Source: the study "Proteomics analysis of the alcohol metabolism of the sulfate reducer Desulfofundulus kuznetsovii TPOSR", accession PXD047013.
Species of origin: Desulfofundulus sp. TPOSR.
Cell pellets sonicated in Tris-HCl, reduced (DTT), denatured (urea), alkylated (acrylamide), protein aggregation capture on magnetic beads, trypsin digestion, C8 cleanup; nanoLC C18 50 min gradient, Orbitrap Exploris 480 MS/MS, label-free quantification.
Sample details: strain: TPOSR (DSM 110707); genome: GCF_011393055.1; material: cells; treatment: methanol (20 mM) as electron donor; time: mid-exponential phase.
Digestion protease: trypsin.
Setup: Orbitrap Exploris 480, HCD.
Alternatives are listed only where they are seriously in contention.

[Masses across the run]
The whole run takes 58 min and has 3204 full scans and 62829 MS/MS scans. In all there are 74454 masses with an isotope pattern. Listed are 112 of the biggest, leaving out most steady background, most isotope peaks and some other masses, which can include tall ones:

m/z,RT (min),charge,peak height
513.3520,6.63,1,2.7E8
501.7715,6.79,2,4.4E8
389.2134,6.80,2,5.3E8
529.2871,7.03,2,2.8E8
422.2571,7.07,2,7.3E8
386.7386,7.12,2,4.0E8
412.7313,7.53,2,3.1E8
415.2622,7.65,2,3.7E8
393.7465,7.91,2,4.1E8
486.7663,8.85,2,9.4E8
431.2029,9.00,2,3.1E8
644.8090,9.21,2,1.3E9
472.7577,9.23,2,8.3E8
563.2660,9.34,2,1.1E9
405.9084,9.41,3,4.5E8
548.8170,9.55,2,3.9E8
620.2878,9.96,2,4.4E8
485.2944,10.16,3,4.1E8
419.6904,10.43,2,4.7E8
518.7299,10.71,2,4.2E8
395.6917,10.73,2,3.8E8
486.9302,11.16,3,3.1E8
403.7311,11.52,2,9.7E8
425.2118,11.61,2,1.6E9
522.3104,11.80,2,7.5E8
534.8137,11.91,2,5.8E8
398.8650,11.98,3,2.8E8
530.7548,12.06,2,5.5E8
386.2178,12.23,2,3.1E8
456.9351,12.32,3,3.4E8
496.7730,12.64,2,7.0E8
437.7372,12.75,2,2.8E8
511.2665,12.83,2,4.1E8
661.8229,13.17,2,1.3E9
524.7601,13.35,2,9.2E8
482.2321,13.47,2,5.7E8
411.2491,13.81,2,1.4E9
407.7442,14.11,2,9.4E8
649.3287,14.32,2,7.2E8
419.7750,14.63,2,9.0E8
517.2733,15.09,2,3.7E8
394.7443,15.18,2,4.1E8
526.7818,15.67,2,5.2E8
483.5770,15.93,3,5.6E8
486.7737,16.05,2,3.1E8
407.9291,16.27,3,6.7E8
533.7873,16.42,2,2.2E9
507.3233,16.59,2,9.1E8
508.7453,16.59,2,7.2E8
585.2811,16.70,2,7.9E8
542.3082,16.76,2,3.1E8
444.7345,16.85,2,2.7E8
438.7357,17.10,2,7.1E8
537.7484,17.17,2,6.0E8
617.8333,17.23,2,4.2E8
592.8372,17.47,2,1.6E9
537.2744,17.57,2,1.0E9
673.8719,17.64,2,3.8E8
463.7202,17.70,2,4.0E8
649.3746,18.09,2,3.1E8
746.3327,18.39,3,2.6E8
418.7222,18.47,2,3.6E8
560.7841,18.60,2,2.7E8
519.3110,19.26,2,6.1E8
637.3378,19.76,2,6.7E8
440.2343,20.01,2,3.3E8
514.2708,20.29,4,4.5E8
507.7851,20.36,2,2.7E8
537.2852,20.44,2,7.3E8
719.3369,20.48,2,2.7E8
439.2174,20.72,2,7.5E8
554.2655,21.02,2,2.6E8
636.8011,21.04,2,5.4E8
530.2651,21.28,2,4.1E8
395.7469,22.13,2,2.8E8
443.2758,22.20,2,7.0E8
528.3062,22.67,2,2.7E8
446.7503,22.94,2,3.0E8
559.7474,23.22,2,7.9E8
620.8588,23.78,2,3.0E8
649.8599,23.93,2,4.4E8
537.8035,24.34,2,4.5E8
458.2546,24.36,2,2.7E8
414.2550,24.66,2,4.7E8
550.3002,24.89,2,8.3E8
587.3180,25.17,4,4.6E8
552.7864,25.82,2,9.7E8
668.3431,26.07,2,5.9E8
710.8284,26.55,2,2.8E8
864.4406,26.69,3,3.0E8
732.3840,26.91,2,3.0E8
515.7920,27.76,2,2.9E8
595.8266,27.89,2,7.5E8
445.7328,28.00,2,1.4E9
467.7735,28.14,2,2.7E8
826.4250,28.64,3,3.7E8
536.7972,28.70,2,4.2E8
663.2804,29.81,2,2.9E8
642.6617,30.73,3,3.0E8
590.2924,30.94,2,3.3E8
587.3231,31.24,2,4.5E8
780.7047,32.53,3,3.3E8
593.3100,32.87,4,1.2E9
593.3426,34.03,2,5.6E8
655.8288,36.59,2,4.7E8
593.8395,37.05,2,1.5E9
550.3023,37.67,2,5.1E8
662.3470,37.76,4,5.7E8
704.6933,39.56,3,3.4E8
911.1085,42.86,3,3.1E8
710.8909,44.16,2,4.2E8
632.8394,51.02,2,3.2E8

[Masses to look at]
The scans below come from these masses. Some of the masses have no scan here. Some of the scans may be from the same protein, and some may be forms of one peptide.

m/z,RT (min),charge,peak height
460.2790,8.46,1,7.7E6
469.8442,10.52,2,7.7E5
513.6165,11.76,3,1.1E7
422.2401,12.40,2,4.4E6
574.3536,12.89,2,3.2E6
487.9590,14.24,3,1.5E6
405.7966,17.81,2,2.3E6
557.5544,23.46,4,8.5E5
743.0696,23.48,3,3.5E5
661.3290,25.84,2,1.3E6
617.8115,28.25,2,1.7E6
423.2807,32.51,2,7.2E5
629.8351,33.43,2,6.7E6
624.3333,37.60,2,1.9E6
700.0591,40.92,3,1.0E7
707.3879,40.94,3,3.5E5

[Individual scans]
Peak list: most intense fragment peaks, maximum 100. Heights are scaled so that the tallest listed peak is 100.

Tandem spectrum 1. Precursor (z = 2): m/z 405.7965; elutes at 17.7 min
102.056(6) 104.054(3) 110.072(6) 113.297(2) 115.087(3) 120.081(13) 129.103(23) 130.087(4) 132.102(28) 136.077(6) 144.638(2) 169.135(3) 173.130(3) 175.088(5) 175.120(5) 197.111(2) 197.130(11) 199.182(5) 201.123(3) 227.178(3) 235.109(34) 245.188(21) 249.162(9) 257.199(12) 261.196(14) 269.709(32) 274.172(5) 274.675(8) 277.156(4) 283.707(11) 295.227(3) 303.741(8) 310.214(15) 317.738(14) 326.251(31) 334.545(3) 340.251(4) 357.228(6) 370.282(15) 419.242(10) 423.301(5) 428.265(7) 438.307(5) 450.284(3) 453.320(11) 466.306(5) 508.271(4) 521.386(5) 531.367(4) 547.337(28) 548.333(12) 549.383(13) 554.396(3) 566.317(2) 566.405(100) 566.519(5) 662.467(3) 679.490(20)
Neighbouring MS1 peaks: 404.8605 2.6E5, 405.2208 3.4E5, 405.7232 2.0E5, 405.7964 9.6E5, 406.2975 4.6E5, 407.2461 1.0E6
Fragment annotation:
y1	132.102
PV-CO internal	169.135
PV internal	197.130
y2-H2O	227.178
y2	245.188
b2	257.199
b5²⁺	283.707
PVI internal	310.214
b6²⁺	340.251
PVII internal	423.301
KPVI internal	438.307
b4	453.320
b5-NH3	549.383
y5	554.396
b5	566.405
b6-NH3	662.467
b6	679.490
Sequence: KKPVIIL
Confidence: leaning, 70%
Alternatives: another sequence or form, doubtful, 30%
From: Acetyltransferase (SAMN02745219_01243, A0A1M6ELP2, Desulfofundulus thermosubterraneus), if the peptide is right

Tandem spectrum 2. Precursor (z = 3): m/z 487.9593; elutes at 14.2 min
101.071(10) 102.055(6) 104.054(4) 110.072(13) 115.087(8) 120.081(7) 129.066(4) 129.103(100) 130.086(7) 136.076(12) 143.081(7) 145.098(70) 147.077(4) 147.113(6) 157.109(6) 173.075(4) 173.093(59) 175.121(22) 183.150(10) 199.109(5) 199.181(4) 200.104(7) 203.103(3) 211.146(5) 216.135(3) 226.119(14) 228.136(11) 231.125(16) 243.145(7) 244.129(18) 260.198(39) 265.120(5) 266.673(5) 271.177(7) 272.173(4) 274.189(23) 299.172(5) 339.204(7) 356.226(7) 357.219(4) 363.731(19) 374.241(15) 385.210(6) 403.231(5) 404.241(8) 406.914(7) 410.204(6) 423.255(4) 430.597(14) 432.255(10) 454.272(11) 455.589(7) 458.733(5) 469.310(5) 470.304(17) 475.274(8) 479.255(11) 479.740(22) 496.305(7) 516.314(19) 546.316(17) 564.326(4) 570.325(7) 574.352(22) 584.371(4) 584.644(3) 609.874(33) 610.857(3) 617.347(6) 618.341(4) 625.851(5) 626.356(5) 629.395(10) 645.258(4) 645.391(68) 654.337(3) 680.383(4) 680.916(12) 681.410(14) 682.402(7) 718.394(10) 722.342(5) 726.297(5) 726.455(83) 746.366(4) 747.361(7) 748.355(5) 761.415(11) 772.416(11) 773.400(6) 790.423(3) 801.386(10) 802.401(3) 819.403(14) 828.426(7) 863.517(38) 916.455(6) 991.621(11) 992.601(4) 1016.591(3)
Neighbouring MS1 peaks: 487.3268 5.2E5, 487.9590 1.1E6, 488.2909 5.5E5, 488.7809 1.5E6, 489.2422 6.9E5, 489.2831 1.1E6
Fragment annotation:
AG-CO internal	101.071
immonium E	102.055
immonium H	110.072
AA-CO internal	115.087
AG internal	129.066
AA internal	143.081
a2	145.098
y1-H2O	157.109
b2	173.093
y1	175.121
PL-CO internal	183.150
AAG internal	200.104
PL internal	211.146
a3	216.135
b3-H2O	226.119
AGV internal	228.136
b3	244.129
y2	274.189
AAGV internal	299.172
y6²⁺	363.731
y3	403.231
y11³⁺	406.914
y7-H2O²⁺	423.255
y12³⁺	430.597
y7²⁺	432.255
y13³⁺	454.272
y8²⁺	496.305
y4	516.314
y10²⁺	574.352
y11²⁺	609.874
y5	629.395
y12²⁺	645.391
y13²⁺	680.916
b8-H2O	718.394
y6	726.455
y7	863.517
y8	991.621
Sequence: TAAAGVKHPLLEVR
Confidence: confident, 99%
Alternatives: n/a
From: ATP synthase gamma chain (atpG, A0A1M6HNZ6, Desulfofundulus thermosubterraneus)

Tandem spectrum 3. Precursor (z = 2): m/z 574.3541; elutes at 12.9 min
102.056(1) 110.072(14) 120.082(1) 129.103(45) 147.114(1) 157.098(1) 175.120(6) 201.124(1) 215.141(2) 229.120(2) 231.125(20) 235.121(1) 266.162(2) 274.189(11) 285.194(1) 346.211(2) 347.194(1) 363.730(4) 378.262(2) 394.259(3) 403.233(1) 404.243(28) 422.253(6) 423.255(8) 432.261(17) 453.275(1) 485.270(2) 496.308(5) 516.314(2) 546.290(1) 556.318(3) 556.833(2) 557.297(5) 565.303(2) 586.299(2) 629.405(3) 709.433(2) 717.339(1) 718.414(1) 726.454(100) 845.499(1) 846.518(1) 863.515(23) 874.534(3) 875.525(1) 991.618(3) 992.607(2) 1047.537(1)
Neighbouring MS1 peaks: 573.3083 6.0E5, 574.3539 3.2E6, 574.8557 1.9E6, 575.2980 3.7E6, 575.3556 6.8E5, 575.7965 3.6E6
Compared with scan 2, this peptide measures about 314.16 Da lighter. Shared peaks include scan 2's y4, y5, y6, y6²⁺, y7, y7²⁺, y8 and y8²⁺.
Fragment annotation:
immonium E	102.056
immonium H	110.072
a2	129.103
b2	157.098
y1	175.120
EV-CO internal	201.124
EV internal	229.120
HP internal	235.121
KH internal	266.162
y2	274.189
b3	285.194
y6²⁺	363.730
a4	394.259
y3	403.233
b4-H2O	404.243
b4	422.253
y7-H2O²⁺	423.255
y7²⁺	432.261
PLLE internal	453.275
y8²⁺	496.308
y4	516.314
y5	629.405
y6-NH3	709.433
y6	726.454
y7-H2O	845.499
y7	863.515
y8	991.618
Sequence: GVKHPLLEVR
Confidence: confident, 99%
Alternatives: n/a
From: ATP synthase gamma chain (atpG, A0A1M6HNZ6, Desulfofundulus thermosubterraneus)

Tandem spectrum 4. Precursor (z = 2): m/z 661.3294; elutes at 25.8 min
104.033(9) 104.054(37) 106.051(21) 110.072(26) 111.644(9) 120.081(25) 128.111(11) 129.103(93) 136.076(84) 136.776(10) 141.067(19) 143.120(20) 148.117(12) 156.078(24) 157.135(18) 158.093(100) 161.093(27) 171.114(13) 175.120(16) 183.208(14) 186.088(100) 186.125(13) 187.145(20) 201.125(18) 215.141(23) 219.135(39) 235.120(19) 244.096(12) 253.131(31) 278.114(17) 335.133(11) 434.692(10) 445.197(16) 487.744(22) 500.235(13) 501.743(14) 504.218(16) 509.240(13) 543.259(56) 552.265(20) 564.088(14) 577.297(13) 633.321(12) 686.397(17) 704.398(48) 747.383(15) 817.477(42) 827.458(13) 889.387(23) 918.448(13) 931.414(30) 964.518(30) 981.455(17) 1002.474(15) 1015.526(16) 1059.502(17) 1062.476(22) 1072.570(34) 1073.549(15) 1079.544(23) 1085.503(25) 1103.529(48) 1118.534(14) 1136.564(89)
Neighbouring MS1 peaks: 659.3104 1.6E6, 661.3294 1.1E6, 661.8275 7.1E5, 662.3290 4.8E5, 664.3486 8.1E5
Fragment annotation:
immonium M	104.054
y1	106.051
a2	158.093
b2	186.088
LT-CO internal	187.145
y2-H2O	201.125
LT internal	215.141
y2	219.135
AGD internal	244.096
b8²⁺	445.197
b9²⁺	501.743
b10-H2O²⁺	543.259
b10²⁺	552.265
y6	704.398
y7	817.477
b8	889.387
y8	964.518
b9	1002.474
y10-CH4SO	1072.570
y9	1079.544
b10-H2O	1085.503
b10	1103.529
y10	1136.564
Sequence: NAGDM(+15.99)IDRLTLS
Confidence: confident, 99%
Alternatives: n/a
From: ATP synthase gamma chain (atpG, A0A1M6HNZ6, Desulfofundulus thermosubterraneus)

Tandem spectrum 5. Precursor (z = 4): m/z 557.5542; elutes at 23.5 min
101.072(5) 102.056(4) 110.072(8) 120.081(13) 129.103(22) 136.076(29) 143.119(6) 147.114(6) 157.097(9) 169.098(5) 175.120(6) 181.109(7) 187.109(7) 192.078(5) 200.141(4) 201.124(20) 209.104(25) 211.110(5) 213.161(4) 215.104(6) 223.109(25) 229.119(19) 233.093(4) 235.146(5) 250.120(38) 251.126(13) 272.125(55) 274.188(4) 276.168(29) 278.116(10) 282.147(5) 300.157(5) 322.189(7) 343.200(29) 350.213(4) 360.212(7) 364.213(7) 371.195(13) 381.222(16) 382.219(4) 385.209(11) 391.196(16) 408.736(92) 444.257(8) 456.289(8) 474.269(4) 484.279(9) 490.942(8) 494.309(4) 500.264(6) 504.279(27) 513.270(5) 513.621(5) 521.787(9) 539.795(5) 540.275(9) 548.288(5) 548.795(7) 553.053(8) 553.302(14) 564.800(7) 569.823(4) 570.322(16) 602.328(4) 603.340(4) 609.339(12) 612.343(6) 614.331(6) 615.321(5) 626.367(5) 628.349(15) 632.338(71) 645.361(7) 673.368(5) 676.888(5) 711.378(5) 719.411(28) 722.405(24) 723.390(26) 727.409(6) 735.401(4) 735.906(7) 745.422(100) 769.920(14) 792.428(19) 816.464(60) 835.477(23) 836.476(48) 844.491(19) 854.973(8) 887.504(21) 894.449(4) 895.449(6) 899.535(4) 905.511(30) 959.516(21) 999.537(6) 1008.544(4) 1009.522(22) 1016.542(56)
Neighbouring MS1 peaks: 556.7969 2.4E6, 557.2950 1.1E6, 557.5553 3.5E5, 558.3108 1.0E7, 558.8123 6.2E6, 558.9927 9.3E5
Fragment annotation:
a1	101.072
immonium E	102.056
immonium H	110.072
immonium Y	136.076
y1	175.120
y4	474.269
y14³⁺	513.621
parent-H2O⁴⁺	553.053
parent-NH3⁴⁺	553.302
y10²⁺	569.823
y16³⁺	570.322
y5	602.328
y17³⁺	603.340
b11²⁺	609.339
y11²⁺	626.367
y6	673.368
y12²⁺	676.888
y14²⁺	769.920
y16²⁺	854.973
Sequence: QQYVGLGETIKLSHAQEVAR
Confidence: fairly confident, 85%
Alternatives: another sequence or form, doubtful, 15%
From: ATP synthase gamma chain (atpG, A0A1M6HNZ6, Desulfofundulus thermosubterraneus)

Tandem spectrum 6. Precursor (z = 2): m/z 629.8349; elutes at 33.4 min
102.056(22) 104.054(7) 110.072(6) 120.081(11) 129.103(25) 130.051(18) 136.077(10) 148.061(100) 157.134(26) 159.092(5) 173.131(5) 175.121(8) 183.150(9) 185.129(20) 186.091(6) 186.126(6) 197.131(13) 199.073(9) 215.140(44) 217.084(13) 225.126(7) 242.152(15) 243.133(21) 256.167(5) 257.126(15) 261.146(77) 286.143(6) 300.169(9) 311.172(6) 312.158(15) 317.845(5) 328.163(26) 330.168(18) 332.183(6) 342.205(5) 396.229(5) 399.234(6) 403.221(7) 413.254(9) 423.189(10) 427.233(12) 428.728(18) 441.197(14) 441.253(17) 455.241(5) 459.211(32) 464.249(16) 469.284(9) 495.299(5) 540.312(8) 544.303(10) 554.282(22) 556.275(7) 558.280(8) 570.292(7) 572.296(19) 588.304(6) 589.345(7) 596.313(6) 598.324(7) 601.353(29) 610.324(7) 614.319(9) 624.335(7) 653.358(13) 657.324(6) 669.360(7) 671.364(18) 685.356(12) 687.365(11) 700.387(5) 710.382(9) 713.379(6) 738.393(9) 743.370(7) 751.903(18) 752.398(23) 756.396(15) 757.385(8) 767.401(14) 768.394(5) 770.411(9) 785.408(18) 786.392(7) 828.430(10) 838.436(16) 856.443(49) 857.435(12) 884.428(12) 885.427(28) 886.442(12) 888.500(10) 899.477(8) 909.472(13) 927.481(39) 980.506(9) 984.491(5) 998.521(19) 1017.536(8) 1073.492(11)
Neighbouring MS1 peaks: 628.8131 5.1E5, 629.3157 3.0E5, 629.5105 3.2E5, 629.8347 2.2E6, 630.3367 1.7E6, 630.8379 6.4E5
Fragment annotation:
a1	102.056
y1-H2O	130.051
y1	148.061
AL-CO internal	157.134
AL internal	185.129
SE-H2O internal	199.073
a2	215.140
SE internal	217.084
b2-H2O	225.126
b2	243.133
AAL internal	256.167
GGAA internal	257.126
y2	261.146
b3-H2O	312.158
b3	330.168
y3	332.183
EIV internal	342.205
y4	403.221
b4-H2O	441.197
b4	459.211
a5	544.303
b5-H2O	554.282
y7-H2O	570.292
b5	572.296
y7	588.304
b6-H2O	653.358
y8-H2O	669.360
b6	671.364
y8	687.365
b7-H2O	710.382
b8-H2O	767.401
b8	785.408
b9-H2O	838.436
b9	856.443
b10-H2O	909.472
b10	927.481
b11-H2O	980.506
b11	998.521
Sequence: EISEIVGGAAALE
Confidence: confident, 99%
Alternatives: n/a
From: ATP synthase gamma chain (atpG, A0A1M6HNZ6, Desulfofundulus thermosubterraneus)

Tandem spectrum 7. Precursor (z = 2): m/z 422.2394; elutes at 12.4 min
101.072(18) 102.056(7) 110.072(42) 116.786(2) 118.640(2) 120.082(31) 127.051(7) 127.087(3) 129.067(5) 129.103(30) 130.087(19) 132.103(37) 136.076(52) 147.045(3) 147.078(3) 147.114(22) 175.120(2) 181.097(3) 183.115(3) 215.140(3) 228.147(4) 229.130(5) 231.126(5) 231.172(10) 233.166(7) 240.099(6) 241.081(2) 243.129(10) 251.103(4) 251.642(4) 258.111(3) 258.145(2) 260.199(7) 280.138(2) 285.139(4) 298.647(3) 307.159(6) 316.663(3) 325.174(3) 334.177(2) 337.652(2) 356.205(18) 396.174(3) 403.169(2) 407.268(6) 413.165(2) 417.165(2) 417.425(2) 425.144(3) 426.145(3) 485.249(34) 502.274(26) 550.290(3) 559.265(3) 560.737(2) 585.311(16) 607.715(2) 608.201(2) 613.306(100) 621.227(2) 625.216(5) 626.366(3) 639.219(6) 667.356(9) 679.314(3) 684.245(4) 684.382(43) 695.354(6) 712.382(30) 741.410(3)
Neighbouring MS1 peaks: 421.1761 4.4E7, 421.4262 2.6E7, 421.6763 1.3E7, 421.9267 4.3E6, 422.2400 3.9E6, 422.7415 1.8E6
Fragment annotation:
immonium Q	101.072
immonium E	102.056
y1	132.103
b2	228.147
y2	231.172
b4²⁺	243.129
b5-NH3²⁺	298.647
b5²⁺	307.159
b3	356.205
b4	485.249
a5	585.311
b5	613.306
a6	684.382
b6-NH3	695.354
b6	712.382
Sequence: RAQEQVL
Confidence: fairly confident, 90%
Alternatives: n/a
From: ATP synthase gamma chain (atpG, A0A1M6HNZ6, Desulfofundulus thermosubterraneus)

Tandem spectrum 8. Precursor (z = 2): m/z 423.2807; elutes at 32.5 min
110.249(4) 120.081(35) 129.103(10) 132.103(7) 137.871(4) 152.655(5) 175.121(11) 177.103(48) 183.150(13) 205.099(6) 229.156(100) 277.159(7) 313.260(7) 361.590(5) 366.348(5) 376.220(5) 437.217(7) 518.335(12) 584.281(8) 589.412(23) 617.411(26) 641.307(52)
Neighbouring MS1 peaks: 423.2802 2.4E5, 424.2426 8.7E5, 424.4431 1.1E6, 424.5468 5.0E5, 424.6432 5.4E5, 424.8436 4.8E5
Fragment annotation:
y1	132.103
y2	229.156
YLV internal	376.220
b4	518.335
b5	617.411
Sequence: KIYLVPL
Confidence: fairly confident, 90%
Alternatives: n/a
From: Uncharacterized protein (SAMN02745219_03264, A0A1M6LX63, Desulfofundulus thermosubterraneus)

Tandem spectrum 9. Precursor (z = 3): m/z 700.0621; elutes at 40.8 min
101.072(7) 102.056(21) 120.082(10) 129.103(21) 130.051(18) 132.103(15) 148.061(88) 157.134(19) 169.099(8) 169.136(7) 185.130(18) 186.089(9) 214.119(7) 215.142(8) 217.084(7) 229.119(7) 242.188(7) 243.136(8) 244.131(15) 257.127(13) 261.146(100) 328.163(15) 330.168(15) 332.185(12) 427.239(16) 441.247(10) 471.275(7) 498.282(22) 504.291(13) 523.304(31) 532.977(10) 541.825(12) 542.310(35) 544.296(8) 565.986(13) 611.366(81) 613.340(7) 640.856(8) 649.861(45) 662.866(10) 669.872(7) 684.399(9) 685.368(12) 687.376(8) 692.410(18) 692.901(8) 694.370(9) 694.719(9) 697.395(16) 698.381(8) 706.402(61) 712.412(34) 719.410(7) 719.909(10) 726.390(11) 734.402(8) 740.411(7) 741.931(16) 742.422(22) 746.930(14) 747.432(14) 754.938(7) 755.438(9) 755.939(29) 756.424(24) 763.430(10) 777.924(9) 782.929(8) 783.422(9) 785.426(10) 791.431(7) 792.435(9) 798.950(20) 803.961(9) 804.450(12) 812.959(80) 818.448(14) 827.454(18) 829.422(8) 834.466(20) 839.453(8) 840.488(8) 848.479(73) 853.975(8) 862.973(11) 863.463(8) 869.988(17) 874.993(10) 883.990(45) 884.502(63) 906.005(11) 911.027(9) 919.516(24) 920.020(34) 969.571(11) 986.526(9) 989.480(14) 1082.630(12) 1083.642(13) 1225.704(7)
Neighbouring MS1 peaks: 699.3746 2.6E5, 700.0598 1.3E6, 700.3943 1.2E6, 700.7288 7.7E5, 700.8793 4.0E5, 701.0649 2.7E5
Relative to scan 6, the neutral mass is about 839.51 Da heavier. The peaks in common include scan 6's y1, y2, y3 and y8. Moved by the same mass: that scan's b2 to 1082.630 (b10 here).
Fragment annotation:
immonium Q	101.072
immonium E	102.056
y1-H2O	130.051
y1	148.061
AI-CO internal	157.134
AI internal	185.130
GGA internal	186.089
VGG internal	214.119
IT internal	215.142
SE internal	217.084
y2-H2O	243.136
GGAA internal	257.127
y2	261.146
EIS internal	330.168
y3	332.185
b4	427.239
b5	498.282
b10²⁺	541.825
b6	611.366
b12-H2O²⁺	640.856
b12²⁺	649.861
y14-NH3²⁺	685.368
y8	687.376
b13-H2O²⁺	697.395
b13²⁺	706.402
b7	712.412
b14-H2O²⁺	746.930
b14-NH3²⁺	747.432
b14²⁺	755.939
y16-NH3²⁺	792.435
b16-H2O²⁺	803.961
b16-NH3²⁺	804.450
b16²⁺	812.959
y17-H2O²⁺	827.454
b17²⁺	848.479
y18-H2O²⁺	862.973
y18-NH3²⁺	863.463
b18-H2O²⁺	874.993
b18²⁺	883.990
b19²⁺	919.516
b19²⁺ 13C	920.020
b10	1082.630
b10 13C	1083.642
Sequence: ARQAAITKEISEIVGGAAALE
Confidence: confident, 99%
Alternatives: n/a
From: ATP synthase gamma chain (atpG, A0A1M6HNZ6, Desulfofundulus thermosubterraneus)

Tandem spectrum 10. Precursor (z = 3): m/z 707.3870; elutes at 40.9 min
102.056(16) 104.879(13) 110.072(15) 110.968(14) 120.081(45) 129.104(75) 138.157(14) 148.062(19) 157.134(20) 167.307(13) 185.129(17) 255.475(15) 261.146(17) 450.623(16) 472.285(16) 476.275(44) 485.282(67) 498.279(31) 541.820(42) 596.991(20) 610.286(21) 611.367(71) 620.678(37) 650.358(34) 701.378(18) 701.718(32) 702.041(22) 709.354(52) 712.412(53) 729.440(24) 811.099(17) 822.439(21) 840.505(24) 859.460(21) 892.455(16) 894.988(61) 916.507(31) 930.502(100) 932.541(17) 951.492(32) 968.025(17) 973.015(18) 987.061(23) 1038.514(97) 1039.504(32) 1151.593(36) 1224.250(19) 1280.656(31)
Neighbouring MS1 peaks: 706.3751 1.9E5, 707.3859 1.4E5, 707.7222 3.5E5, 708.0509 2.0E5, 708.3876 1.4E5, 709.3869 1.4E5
Fragment annotation: none made
Sequence: not identified

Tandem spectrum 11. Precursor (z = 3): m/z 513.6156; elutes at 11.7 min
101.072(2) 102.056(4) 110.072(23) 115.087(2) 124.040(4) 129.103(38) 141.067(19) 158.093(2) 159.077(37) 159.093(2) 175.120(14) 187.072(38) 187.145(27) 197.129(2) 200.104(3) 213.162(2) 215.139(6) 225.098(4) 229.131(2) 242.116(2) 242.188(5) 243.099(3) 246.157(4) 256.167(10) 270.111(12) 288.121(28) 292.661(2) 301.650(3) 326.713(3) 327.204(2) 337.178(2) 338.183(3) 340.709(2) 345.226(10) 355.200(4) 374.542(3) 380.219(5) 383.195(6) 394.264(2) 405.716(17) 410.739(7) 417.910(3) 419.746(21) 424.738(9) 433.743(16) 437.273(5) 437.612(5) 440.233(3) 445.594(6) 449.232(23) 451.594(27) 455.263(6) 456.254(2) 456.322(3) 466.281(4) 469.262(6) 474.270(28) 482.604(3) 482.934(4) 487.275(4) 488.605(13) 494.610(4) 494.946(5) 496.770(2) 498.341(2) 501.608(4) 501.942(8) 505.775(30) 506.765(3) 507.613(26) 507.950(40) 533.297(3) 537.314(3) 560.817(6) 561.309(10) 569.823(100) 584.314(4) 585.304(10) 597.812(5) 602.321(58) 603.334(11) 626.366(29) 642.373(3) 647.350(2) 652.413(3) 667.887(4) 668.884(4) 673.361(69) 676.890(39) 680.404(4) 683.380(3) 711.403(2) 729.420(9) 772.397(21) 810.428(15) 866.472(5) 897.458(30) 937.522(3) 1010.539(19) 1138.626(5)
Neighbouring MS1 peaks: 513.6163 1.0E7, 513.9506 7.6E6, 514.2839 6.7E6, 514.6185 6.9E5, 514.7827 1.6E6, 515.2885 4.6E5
Relative to scan 5, the neutral mass is about 688.36 Da lighter. Shared peaks include scan 5's y1, y4, y6, y10²⁺, y11²⁺ and y12²⁺.
Fragment annotation:
immonium Q	101.072
immonium E	102.056
immonium H	110.072
y1-NH3	158.093
a2	159.077
y1	175.120
b2	187.072
TI-CO internal	187.145
TI-H2O internal	197.129
AQ internal	200.104
TI internal	215.139
SH internal	225.098
y2-NH3	229.131
IK internal	242.188
y2	246.157
b3-H2O	270.111
b3	288.121
y5-H2O²⁺	292.661
LSH internal	338.183
y3	345.226
b4-H2O	383.195
y7²⁺	405.716
y11³⁺	417.910
b8-H2O²⁺	424.738
b8²⁺	433.743
y8²⁺	449.232
y12³⁺	451.594
y4-H2O	456.254
TIKL internal	456.322
KLSH internal	466.281
b9²⁺	469.262
y4	474.270
y13³⁺	494.610
y13³⁺ 13C	494.946
y9-H2O²⁺	496.770
y9²⁺	505.775
parent-H2O³⁺	507.613
parent-H2O³⁺ 13C	507.950
y10-H2O²⁺	560.817
y10-NH3²⁺	561.309
y10²⁺	569.823
y5-H2O	584.314
y5-NH3	585.304
b11²⁺	597.812
y11²⁺	626.366
b12²⁺	647.350
y12-H2O²⁺	667.887
y6	673.361
y12²⁺	676.890
b7-H2O	711.403
b7	729.420
y7	810.428
b8	866.472
y8	897.458
b9	937.522
y9	1010.539
Sequence: GETIKLSHAQEVAR
Confidence: confident, 99%
Alternatives: n/a
From: ATP synthase gamma chain (atpG, A0A1M6HNZ6, Desulfofundulus thermosubterraneus)

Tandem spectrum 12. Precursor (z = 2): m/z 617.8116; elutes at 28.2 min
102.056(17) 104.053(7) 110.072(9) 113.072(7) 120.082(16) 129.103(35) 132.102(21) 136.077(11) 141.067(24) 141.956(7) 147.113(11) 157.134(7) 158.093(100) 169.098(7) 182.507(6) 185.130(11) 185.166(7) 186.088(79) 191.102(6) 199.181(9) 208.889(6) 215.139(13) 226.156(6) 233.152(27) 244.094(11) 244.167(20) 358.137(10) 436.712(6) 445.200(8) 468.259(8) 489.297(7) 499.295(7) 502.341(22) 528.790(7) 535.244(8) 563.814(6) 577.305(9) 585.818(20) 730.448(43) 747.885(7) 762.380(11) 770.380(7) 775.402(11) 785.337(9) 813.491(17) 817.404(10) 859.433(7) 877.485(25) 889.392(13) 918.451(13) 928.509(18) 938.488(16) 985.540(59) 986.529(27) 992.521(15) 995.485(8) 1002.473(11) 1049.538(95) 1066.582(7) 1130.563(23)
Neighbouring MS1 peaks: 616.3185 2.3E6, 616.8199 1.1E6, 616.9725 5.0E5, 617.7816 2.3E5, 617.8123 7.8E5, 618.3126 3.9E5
Compared with scan 4, this peptide measures about 87.04 Da lighter. Recurring here: scan 4's b2, b8, b8²⁺ and b9. Shifted by that mass: that scan's y2 to 132.102 (y1 here), y7 to 730.448 (y6 here), y8 to 877.485 (y7 here), y9 to 992.521 (y8 here), y10 to 1049.538 (y9 here).
Fragment annotation:
immonium M	104.053
y1	132.102
a2	158.093
b2	186.088
y2-H2O	215.139
y2	233.152
AGD internal	244.094
b4	358.137
b8²⁺	445.200
y4	502.341
y6	730.448
y7-CH4SO	813.491
y7	877.485
b8	889.392
y9-CH4SO	985.540
y8	992.521
b9	1002.473
y9	1049.538
Sequence: NAGDM(+15.99)IDRLTL
Confidence: confident, 99%
Alternatives: n/a
From: ATP synthase gamma chain (atpG, A0A1M6HNZ6, Desulfofundulus thermosubterraneus)

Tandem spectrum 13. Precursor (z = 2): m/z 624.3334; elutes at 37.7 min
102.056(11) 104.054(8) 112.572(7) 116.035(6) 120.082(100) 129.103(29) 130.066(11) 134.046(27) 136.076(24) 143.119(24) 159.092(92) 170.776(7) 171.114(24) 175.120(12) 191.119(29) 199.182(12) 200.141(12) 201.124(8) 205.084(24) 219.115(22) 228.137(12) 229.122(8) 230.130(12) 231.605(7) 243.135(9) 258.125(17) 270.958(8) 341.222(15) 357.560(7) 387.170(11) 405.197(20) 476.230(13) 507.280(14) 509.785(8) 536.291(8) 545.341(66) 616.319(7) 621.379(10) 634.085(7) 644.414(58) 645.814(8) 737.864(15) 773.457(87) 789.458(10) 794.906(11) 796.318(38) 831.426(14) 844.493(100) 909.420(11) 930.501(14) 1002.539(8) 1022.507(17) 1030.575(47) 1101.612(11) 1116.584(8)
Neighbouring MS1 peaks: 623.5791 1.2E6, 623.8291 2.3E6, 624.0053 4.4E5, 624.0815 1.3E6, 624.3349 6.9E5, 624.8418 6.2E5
Fragment annotation: none made
Sequence: not identified

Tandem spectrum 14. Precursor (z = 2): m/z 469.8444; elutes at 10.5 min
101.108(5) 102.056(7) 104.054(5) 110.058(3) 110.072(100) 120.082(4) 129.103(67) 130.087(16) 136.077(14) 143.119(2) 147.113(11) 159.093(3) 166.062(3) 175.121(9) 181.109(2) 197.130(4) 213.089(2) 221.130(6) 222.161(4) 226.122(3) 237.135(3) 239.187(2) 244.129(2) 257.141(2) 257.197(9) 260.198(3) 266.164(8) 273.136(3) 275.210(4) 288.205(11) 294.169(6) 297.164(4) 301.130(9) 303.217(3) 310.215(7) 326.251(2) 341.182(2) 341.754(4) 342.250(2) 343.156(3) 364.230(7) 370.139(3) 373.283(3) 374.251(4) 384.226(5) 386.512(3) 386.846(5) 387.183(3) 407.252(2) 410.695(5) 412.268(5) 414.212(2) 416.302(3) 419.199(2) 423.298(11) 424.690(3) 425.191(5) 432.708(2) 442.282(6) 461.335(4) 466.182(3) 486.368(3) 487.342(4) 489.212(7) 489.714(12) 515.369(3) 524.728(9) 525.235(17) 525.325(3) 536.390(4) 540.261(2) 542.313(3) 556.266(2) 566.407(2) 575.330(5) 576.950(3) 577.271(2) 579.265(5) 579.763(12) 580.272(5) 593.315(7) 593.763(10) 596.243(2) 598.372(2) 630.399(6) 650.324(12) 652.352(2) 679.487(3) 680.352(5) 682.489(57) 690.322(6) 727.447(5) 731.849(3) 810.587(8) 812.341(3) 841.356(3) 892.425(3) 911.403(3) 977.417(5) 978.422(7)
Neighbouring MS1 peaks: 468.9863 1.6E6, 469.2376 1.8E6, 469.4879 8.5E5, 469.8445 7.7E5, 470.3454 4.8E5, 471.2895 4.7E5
Fragment annotation:
a1	101.108
y1-H2O	129.103
y1-NH3	130.087
y1	147.113
b2-H2O	239.187
b2	257.197
y2	260.198
y3	373.283
parent-NH3²⁺	461.335
y4	486.368
b5	566.407
b6	679.487
y6	682.489
y7	810.587
Sequence: KKPVIILK
Confidence: confident, 99%
Alternatives: n/a
From: Acetyltransferase (SAMN02745219_01243, A0A1M6ELP2, Desulfofundulus thermosubterraneus)

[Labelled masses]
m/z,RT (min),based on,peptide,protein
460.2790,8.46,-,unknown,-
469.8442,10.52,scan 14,KKPVIILK,Acetyltransferase (A0A1M6ELP2)
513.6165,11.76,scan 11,GETIKLSHAQEVAR,atpG
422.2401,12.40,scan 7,RAQEQVL,atpG
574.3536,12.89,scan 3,GVKHPLLEVR,atpG
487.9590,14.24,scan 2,TAAAGVKHPLLEVR,atpG
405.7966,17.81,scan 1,KKPVIIL (uncertain),"Acetyltransferase (A0A1M6ELP2), if the peptide is right"
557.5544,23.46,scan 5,QQYVGLGETIKLSHAQEVAR,atpG
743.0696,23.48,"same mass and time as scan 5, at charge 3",QQYVGLGETIKLSHAQEVAR,atpG
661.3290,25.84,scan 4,NAGDM(+15.99)IDRLTLS,atpG
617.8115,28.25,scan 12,NAGDM(+15.99)IDRLTL,atpG
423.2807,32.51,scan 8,KIYLVPL,Uncharacterized protein (A0A1M6LX63)
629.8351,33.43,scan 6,EISEIVGGAAALE,atpG
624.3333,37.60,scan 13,unknown,-
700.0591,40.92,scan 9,ARQAAITKEISEIVGGAAALE,atpG
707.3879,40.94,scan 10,unknown,-

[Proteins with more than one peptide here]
- Scans 2, 3, 4, 5, 6, 7, 9, 11 and 12: 9 peptides of ATP synthase gamma chain (atpG, A0A1M6HNZ6, Desulfofundulus thermosubterraneus). These scans cover residues 34-40, 58-71, 132-151, 253-264 and 268-288 of its 288 residues.